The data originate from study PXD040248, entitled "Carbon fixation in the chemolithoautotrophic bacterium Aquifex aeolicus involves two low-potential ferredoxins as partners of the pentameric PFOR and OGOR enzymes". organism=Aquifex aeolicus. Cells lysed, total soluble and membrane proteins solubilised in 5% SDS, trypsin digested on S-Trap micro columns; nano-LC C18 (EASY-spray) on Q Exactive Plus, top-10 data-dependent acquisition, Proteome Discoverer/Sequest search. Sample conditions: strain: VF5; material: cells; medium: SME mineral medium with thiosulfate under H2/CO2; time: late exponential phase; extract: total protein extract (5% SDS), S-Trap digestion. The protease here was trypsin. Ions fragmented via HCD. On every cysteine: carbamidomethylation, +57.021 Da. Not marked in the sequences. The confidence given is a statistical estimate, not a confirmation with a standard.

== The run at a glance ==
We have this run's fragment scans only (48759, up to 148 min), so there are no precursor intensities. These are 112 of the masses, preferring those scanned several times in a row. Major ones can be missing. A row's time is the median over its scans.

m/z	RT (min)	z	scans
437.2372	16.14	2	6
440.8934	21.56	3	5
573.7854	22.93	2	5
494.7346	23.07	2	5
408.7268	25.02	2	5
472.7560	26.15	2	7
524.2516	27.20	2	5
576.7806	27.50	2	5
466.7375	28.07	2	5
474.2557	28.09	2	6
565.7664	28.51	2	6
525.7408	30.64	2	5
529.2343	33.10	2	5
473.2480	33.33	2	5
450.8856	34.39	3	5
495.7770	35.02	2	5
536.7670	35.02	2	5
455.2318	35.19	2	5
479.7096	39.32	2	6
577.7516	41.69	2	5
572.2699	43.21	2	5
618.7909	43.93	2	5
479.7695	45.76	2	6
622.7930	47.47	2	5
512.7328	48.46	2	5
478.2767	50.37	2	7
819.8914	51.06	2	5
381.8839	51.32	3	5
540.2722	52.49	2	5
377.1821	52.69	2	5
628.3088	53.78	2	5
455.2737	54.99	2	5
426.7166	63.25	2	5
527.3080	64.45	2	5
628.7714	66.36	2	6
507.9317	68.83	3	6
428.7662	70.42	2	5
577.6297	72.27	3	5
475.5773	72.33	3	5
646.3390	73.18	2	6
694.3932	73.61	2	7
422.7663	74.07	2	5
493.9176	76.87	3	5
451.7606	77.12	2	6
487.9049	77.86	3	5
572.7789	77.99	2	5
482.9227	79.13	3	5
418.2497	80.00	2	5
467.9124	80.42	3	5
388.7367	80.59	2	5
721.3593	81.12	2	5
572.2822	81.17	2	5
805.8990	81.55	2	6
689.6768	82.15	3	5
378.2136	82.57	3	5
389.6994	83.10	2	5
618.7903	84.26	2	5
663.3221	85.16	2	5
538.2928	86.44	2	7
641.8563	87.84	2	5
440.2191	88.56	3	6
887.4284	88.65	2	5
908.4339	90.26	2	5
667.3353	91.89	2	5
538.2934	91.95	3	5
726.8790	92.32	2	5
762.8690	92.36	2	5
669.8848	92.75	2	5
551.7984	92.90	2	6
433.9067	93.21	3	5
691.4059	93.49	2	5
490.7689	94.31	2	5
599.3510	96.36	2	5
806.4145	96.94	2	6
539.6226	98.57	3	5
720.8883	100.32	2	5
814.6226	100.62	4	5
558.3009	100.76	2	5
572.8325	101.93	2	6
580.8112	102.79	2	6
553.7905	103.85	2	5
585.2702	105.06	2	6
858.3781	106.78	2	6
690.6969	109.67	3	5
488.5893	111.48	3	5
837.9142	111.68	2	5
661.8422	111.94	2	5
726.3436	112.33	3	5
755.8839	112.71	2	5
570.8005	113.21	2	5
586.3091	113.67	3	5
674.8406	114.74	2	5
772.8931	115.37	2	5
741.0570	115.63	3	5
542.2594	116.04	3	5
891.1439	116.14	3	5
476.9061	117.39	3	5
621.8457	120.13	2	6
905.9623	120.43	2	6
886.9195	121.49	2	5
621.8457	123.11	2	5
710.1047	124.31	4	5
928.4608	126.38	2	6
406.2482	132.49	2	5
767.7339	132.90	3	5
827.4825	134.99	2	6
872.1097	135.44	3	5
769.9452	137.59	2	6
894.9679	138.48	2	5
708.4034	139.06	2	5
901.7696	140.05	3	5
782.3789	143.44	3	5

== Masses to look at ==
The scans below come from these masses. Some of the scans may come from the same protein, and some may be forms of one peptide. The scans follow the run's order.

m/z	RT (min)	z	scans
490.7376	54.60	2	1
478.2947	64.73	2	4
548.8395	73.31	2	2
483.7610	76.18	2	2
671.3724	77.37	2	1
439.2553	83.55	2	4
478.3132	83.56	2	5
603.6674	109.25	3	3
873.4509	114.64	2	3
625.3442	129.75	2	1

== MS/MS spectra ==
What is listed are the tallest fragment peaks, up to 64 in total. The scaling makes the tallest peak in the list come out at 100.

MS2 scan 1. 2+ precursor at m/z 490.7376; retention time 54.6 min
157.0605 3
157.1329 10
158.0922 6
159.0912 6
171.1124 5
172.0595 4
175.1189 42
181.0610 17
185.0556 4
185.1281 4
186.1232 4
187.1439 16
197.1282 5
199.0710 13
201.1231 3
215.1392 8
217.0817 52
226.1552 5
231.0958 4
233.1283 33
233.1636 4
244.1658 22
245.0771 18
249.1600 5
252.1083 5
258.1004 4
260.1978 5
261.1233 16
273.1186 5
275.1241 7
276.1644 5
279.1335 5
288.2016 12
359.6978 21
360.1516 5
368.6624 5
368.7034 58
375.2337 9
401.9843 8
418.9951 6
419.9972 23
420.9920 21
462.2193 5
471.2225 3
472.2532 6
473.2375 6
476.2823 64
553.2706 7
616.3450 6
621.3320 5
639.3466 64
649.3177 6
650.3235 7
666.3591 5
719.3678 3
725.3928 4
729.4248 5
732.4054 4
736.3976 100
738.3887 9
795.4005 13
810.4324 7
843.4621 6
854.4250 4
Leading candidate: DEPYTSLR
How sure: 99%
Protein: Flagellar biosynthesis protein FlhF (flhF, O67266)
Fragment assignments: y1 175.1189, y2 288.2016, y3 375.2337, y4 476.2823, y5 639.3466, y6 736.3976, y6++ 368.7034, b2 245.0771, y1-NH3 158.0922, y5-H2O 621.3320, y6-NH3 719.3678, y6-H2O++ 359.6978, a2 217.0817, internal SL 201.1231, internal PY-CO 233.1283, internal PY 261.1233

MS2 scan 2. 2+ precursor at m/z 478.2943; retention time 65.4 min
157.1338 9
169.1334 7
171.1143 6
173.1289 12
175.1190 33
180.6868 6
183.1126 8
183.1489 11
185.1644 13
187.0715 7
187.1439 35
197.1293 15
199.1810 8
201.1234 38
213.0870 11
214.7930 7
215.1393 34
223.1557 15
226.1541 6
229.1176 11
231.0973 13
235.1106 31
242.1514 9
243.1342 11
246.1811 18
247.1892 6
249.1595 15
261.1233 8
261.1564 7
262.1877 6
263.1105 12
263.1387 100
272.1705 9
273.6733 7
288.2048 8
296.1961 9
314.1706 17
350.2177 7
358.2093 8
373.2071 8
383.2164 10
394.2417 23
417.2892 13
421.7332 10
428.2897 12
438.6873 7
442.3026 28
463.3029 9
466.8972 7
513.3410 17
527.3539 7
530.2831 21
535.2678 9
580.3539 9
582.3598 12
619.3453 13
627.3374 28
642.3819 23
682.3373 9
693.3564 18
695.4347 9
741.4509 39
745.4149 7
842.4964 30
Leading candidate: ITVEAPVVK
How sure: 99%
Protein: Copper chaperone PCu(A)C (aq_1253, O67294)
Fragment assignments: y2 246.1811, y4 442.3026, y5 513.3410, y6 642.3819, y7 741.4509, y8 842.4964, b2 215.1393, b2-H2O 197.1293, b3-H2O 296.1961, a2 187.1439

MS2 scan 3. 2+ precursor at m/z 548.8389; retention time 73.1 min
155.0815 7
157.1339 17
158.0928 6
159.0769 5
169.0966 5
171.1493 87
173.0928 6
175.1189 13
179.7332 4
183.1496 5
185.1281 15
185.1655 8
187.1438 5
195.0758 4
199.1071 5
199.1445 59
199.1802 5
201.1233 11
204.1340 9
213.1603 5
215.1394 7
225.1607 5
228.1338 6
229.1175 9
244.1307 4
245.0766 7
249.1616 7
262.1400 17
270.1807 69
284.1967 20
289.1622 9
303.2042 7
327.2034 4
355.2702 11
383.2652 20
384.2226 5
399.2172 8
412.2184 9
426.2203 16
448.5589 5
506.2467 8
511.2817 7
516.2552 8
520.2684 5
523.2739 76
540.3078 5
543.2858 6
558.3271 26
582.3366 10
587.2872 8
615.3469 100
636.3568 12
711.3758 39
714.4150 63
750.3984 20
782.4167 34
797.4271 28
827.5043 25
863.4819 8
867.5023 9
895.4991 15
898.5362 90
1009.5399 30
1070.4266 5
Leading candidate: VVALVGPTGVGK
How sure: 99%
Protein: Flagellar biosynthesis protein FlhF (flhF, O67266)
Fragment assignments: y2 204.1340, y3 303.2042, y6 558.3271, y7 615.3469, y8 714.4150, y9 827.5043, y10 898.5362, b2 199.1445, b3 270.1807, b4 383.2652, y6-H2O 540.3078, a2 171.1493, a4 355.2702, internal GP 155.0815, internal AL-CO 157.1339, internal TG 159.0769, internal AL 185.1281, internal LV-CO 185.1655, internal PT 199.1071, internal LV 213.1603, internal VAL 284.1967, internal PTGVG 412.2184
Looks chimeric with: RPTLNEALNLPHNR, 3+, precursor 548.97. Ions: y1 175.1189, y2 289.1622, y3 426.2203, y4 523.2739, b5 582.3366, y5 636.3568, b6 711.3758, y6 750.3984, b7 782.4167, y7 863.4819, b8 895.4991, b9 1009.5399

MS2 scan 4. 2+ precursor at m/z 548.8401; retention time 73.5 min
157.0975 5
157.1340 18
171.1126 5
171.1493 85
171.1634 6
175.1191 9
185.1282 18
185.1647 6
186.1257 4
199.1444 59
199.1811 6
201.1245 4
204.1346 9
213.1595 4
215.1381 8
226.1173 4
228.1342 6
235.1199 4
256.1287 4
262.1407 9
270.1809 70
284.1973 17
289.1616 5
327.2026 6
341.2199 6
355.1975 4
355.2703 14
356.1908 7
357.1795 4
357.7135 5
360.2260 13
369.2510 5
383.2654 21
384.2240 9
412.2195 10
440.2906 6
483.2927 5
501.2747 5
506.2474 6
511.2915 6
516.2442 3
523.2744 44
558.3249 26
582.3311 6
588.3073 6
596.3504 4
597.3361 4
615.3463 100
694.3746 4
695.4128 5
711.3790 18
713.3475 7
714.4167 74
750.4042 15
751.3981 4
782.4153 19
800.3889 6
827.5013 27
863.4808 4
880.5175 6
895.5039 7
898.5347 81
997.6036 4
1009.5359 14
The same precursor as scan 3 and at about the same time. The peaks in common include scan 3's b3, b4, y2, y6, y7, y8, y9 and y10.
Leading candidate: VVALVGPTGVGK
How sure: 99%
Protein: Flagellar biosynthesis protein FlhF (flhF, O67266)
Fragment assignments: y2 204.1346, y4 360.2260, y6 558.3249, y7 615.3463, y8 714.4167, y8++ 357.7135, y9 827.5013, y10 898.5347, y11 997.6036, b2 199.1444, b3 270.1809, b4 383.2654, y2-H2O 186.1257, y7-H2O 597.3361, y10-H2O 880.5175, a2 171.1493, a4 355.2703, internal VG 157.0975, internal AL-CO 157.1340, internal VA 171.1126, internal AL 185.1282, internal LV-CO 185.1647, internal LV 213.1595, internal GPT 256.1287, internal VAL 284.1973, internal ALVG 341.2199, internal VGPT 355.1975, internal PTGVG 412.2195
Looks chimeric with: RPTLNEALNLPHNR, 3+, precursor 548.97. Ions: y1 175.1191, y2 289.1616, y4 523.2744, b6 711.3790, y6 750.4042, b7 782.4153, y7 863.4808, b8 895.5039

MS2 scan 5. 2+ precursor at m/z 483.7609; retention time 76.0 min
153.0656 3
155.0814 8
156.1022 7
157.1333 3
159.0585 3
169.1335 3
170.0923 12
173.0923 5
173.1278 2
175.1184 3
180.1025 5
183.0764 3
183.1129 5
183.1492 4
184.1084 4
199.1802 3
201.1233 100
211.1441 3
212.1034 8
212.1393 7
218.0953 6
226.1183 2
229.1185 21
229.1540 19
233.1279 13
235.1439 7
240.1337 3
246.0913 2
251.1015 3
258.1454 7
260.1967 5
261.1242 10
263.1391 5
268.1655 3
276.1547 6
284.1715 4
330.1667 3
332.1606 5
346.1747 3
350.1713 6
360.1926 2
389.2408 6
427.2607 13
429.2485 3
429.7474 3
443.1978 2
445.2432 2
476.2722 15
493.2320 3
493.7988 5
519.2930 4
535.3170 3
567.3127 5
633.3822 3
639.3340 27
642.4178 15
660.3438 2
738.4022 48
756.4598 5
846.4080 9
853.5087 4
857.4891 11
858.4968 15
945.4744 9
Leading candidate: DIVYSLEK
How sure: 99%
Protein: YjbQ family protein (aq_1965, O67777)
Fragment assignments: y2 276.1547, y3 389.2408, y4 476.2722, y5 639.3340, y6 738.4022, b2 229.1185, y2-H2O 258.1454, a2 201.1233, internal VY-CO 235.1439, internal YS 251.1015, internal VY 263.1391, internal SLE 330.1667, internal VYS-H2O 332.1606, internal VYS 350.1713, internal YSLE 493.2320

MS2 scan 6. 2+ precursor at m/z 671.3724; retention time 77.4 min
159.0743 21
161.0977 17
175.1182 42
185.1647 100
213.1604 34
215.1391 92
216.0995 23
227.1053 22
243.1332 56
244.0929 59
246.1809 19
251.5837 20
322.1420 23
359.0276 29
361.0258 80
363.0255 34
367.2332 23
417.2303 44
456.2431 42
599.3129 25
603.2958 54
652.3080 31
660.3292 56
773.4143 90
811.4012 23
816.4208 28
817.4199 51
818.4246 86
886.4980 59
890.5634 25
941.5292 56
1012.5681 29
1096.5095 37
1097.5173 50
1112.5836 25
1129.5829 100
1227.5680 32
Leading candidate: IVNELINNGEVK
How sure: 90%
Protein: Flagellar biosynthesis protein FlhF (flhF, O67266)
Fragment assignments: y2 246.1809, y6 660.3292, y7 773.4143, y8 886.4980, y10 1129.5829, b2 213.1604, b4 456.2431, a2 185.1647

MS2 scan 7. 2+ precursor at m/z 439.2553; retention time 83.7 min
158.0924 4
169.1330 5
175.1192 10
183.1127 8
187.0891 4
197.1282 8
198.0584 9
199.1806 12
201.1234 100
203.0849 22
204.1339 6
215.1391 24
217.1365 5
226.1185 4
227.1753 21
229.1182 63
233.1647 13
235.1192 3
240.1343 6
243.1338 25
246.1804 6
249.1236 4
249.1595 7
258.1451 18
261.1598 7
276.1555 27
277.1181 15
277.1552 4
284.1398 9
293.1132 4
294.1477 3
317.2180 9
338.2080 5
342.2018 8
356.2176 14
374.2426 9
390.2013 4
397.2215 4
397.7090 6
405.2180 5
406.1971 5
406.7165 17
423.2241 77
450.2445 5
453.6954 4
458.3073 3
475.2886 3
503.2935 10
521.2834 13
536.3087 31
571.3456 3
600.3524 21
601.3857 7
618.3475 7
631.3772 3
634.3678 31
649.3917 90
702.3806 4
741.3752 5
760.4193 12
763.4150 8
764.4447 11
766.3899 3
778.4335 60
Leading candidate: VELIFEK
How sure: 99%
Protein: Copper chaperone PCu(A)C (aq_1253, O67294)
Fragment assignments: y2 276.1555, y3 423.2241, y4 536.3087, y5 649.3917, y6 778.4335, b2 229.1182, b3 342.2018, y2-H2O 258.1451, y3-NH3 406.1971, y5-H2O 631.3772, y6-H2O 760.4193, a2 201.1234, internal LI-CO 199.1806, internal EL-CO 215.1391, internal LI 227.1753, internal IF-CO 233.1647, internal EL 243.1338, internal FE-CO 249.1236, internal IF 261.1598, internal FE 277.1181, internal ELI-H2O 338.2080, internal ELI 356.2176, internal LIF 374.2426, internal IFE 390.2013

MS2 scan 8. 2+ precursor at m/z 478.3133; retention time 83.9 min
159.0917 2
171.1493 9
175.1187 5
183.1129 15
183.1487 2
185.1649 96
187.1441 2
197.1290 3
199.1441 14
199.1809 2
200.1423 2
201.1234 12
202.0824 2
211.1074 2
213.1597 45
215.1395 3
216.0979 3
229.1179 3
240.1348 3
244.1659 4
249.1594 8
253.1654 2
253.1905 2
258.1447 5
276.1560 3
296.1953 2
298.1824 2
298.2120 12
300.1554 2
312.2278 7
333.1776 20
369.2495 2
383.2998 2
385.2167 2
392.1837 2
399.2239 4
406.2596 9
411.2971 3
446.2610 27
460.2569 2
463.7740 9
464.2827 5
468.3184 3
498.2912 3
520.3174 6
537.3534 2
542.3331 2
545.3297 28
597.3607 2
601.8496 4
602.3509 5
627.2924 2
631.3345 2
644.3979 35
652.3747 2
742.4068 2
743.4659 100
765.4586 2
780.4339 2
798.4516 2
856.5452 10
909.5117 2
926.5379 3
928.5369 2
Leading candidate: VIVVVLGEK
How sure: 99%
Protein: YjbQ family protein (aq_1965, O67777)
Fragment assignments: y2 276.1560, y3 333.1776, y4 446.2610, y5 545.3297, y6 644.3979, y7 743.4659, y8 856.5452, b2 213.1597, b3 312.2278, b4 411.2971, y2-H2O 258.1447, a2 185.1649, a4 383.2998, internal VV-CO 171.1493, internal VV 199.1441, internal VVV 298.2120, internal LGE 300.1554, internal VVLG 369.2495, internal VLGE 399.2239

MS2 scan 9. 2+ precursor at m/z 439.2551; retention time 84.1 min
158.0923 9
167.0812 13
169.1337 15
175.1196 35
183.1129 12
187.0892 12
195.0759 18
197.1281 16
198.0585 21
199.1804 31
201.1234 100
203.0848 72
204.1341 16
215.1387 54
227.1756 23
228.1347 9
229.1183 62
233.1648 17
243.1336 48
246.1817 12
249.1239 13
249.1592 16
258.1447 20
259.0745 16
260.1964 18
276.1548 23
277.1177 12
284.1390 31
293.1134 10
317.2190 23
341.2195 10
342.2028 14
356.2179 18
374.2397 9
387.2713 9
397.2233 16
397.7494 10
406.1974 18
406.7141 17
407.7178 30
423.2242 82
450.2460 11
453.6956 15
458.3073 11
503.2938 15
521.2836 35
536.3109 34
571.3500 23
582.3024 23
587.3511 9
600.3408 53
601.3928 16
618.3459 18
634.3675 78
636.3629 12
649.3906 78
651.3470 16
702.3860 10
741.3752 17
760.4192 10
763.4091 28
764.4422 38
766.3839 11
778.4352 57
The same precursor as scan 7 and at about the same time. Recurring here: that scan's b2, b3, y2, y3, y4, y5 and y6.
Leading candidate: VELIFEK
How sure: 99%
Protein: Copper chaperone PCu(A)C (aq_1253, O67294)
Fragment assignments: y2 276.1548, y3 423.2242, y4 536.3109, y5 649.3906, y6 778.4352, b2 229.1183, b3 342.2028, y2-H2O 258.1447, y3-NH3 406.1974, y6-H2O 760.4192, a2 201.1234, internal ELI 356.2179

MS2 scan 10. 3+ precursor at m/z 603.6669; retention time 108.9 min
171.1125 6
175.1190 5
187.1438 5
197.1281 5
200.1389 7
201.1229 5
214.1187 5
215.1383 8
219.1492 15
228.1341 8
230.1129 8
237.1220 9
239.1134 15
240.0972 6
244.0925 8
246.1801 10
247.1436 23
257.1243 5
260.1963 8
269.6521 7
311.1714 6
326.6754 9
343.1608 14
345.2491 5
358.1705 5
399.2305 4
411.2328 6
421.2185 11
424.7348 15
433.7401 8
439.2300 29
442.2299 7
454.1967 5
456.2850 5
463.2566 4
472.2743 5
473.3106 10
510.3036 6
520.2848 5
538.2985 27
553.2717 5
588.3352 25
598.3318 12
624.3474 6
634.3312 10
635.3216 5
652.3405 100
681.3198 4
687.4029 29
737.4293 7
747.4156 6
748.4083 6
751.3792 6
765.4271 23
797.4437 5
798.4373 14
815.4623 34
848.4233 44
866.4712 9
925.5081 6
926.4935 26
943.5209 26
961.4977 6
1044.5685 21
Leading candidate: HTSIVNITQQVDQVVK
How sure: 99%
Protein: YjbQ family protein (aq_1965, O67777)
Fragment assignments: y2 246.1801, y3 345.2491, y4 473.3106, y5 588.3352, y6 687.4029, y7 815.4623, y8 943.5209, y9 1044.5685, b2 239.1134, b4 439.2300, b5 538.2985, b5++ 269.6521, b6 652.3405, b6++ 326.6754, b7 765.4271, b8 866.4712, b8++ 433.7401, y4-NH3 456.2850, y7-NH3 798.4373, y7-H2O++ 399.2305, y8-H2O 925.5081, y8-NH3 926.4935, y8-H2O++ 463.2566, b4-H2O 421.2185, b5-H2O 520.2848, b6-H2O 634.3312, b7-H2O 747.4156, b8-H2O++ 424.7348, a4 411.2328, a5 510.3036, a6 624.3474, a7 737.4293, internal IT-CO 187.1438, internal IT-H2O 197.1281, internal NI-CO 200.1389, internal SI 201.1229, internal VN 214.1187, internal IT 215.1383, internal NI 228.1341, internal TQ 230.1129, internal DQ 244.0925, internal QQ 257.1243, internal QVD 343.1608, internal TQQ 358.1705, internal VDQV 442.2299

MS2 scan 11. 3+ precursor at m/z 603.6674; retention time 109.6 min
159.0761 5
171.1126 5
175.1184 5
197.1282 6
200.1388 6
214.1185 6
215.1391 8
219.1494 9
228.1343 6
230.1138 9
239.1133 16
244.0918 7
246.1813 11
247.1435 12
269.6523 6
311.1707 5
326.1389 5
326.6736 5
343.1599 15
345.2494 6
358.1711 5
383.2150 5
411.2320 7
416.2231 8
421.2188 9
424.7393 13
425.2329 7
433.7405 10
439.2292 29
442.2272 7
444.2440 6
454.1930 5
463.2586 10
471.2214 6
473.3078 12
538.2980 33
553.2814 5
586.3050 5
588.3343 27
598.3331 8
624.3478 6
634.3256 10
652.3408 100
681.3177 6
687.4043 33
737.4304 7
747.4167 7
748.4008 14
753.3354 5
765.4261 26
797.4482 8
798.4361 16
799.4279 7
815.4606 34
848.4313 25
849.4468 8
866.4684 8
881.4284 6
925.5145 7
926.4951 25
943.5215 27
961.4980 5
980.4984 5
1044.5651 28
Same precursor as scan 10. Recurring here: that scan's y2, y3, y4, y5, y6, y7, y8 and y9.
Leading candidate: HTSIVNITQQVDQVVK
How sure: 99%
Protein: YjbQ family protein (aq_1965, O67777)
Fragment assignments: y2 246.1813, y3 345.2494, y4 473.3078, y5 588.3343, y6 687.4043, y7 815.4606, y8 943.5215, y9 1044.5651, b2 239.1133, b4 439.2292, b5 538.2980, b5++ 269.6523, b6 652.3408, b6++ 326.6736, b7 765.4261, b7++ 383.2150, b8 866.4684, b8++ 433.7405, y7-H2O 797.4482, y7-NH3 798.4361, y8-H2O 925.5145, y8-NH3 926.4951, y8-H2O++ 463.2586, b4-H2O 421.2188, b6-H2O 634.3256, b7-H2O 747.4167, b7-NH3 748.4008, b8-NH3 849.4468, b10-NH3++ 553.2814, a4 411.2320, a6 624.3478, a7 737.4304, internal IT-H2O 197.1282, internal NI-CO 200.1388, internal VN 214.1185, internal IT 215.1391, internal NI 228.1343, internal TQ 230.1138, internal DQ 244.0918, internal QVD 343.1599, internal TQQ 358.1711, internal VDQV 442.2272, internal QQVD 471.2214

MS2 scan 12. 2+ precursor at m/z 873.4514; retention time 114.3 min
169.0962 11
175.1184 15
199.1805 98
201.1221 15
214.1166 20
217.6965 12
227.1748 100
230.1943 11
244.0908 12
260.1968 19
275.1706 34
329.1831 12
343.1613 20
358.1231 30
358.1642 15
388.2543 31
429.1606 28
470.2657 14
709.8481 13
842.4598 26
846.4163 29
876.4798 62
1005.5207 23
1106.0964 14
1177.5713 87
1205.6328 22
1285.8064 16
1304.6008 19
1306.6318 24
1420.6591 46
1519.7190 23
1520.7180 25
Leading candidate: IIVNEGDEPDYLIGAK
How sure: 99%
Protein: Copper chaperone PCu(A)C (aq_1253, O67294)
Fragment assignments: y3 275.1706, y4 388.2543, y8 876.4798, y9 1005.5207, y11 1177.5713, y13 1420.6591, y14 1519.7190, b2 227.1748, y2-NH3 201.1221, a2 199.1805, internal VN 214.1166, internal NE 244.0908, internal VNE 343.1613, y14 iso1 1520.7180

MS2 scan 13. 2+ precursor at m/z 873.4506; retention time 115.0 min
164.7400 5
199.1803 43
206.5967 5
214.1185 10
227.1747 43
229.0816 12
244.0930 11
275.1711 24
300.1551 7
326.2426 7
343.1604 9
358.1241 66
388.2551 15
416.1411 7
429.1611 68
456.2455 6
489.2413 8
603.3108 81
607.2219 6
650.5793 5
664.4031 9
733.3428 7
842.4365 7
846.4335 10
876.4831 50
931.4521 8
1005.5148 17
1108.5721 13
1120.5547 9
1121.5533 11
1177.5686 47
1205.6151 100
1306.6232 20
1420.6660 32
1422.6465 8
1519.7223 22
The same precursor as scan 12. Recurring here: scan 12's b2, y3, y4, y8, y9, y11, y13 and y14.
Leading candidate: IIVNEGDEPDYLIGAK
How sure: 99%
Protein: Copper chaperone PCu(A)C (aq_1253, O67294)
Fragment assignments: y3 275.1711, y4 388.2551, y6 664.4031, y8 876.4831, y9 1005.5148, y10 1120.5547, y11 1177.5686, y12 1306.6232, y13 1420.6660, y14 1519.7223, b2 227.1747, b3 326.2426, a2 199.1803, internal VN 214.1185, internal NE 244.0930, internal VNE 343.1604, internal NEGD 416.1411, internal IVNE 456.2455, y10 iso1 1121.5533

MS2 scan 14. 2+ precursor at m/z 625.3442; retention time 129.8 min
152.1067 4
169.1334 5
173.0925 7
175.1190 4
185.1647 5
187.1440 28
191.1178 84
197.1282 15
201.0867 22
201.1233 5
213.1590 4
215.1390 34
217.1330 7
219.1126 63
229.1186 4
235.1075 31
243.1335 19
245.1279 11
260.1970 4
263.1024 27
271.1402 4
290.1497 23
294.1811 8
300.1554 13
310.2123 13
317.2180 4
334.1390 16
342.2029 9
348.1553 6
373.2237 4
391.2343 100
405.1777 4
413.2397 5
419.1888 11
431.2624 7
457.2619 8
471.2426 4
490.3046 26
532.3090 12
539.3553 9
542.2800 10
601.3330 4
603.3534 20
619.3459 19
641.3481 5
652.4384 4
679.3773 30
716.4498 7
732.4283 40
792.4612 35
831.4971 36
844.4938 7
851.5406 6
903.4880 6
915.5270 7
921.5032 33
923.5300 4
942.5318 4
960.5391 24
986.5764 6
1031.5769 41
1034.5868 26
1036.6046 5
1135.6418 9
Leading candidate: AFAEVLEVPFK
How sure: 99%
Protein: Flagellar biosynthesis protein FlhF (flhF, O67266)
Fragment assignments: y2 294.1811, y3 391.2343, y4 490.3046, y5 619.3459, y6 732.4283, y7 831.4971, y8 960.5391, y9 1031.5769, b2 219.1126, b3 290.1497, b4 419.1888, y3-H2O 373.2237, y5-H2O 601.3330, y8-H2O 942.5318, a2 191.1178, internal VP-CO 169.1334, internal AE-CO 173.0925, internal VL-CO 185.1647, internal VP 197.1282, internal AE 201.0867, internal EV-CO 201.1233, internal VL 213.1590, internal PF-CO 217.1330, internal EV 229.1186, internal LE 243.1335, internal PF 245.1279, internal AEV 300.1554, internal EVL 342.2029, internal FAE 348.1553, internal AEVL 413.2397, internal EVLE 471.2426
Looks chimeric with: LTLEIFTNGIK, 2+, precursor 624.86. Ions: b2 215.1390, y2 260.1970, y3 317.2180, y4 431.2624, b4 457.2619, y5 532.3090, y6 679.3773, y7 792.4612, y8 921.5032, y9 1034.5868, y10 1135.6418

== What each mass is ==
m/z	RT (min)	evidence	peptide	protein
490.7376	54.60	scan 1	DEPYTSLR	flhF
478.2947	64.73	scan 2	ITVEAPVVK	Copper chaperone PCu(A)C (O67294)
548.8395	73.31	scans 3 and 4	VVALVGPTGVGK	flhF
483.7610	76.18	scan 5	DIVYSLEK	YjbQ family protein (O67777)
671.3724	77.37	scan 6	IVNELINNGEVK	flhF
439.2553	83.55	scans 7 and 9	VELIFEK	Copper chaperone PCu(A)C (O67294)
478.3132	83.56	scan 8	VIVVVLGEK	YjbQ family protein (O67777)
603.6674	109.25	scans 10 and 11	HTSIVNITQQVDQVVK	YjbQ family protein (O67777)
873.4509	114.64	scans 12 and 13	IIVNEGDEPDYLIGAK	Copper chaperone PCu(A)C (O67294)
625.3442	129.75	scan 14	AFAEVLEVPFK	flhF

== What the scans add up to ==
- Scans 1, 3, 4, 6 and 14: 4 peptides of Flagellar biosynthesis protein FlhF (flhF, O67266). These scans cover residues 82-93, 147-154, 174-185 and 221-231 of its 373 residues.
- Scans 2, 7, 9, 12 and 13: 3 peptides of Copper chaperone PCu(A)C (aq_1253, O67294). These scans cover residues 47-62, 123-129 and 133-141 of its 151 residues.
- Scans 5, 8, 10 and 11: 3 peptides of YjbQ family protein (aq_1965, O67777). These scans cover residues 12-27, 60-67 and 126-134 of its 134 residues.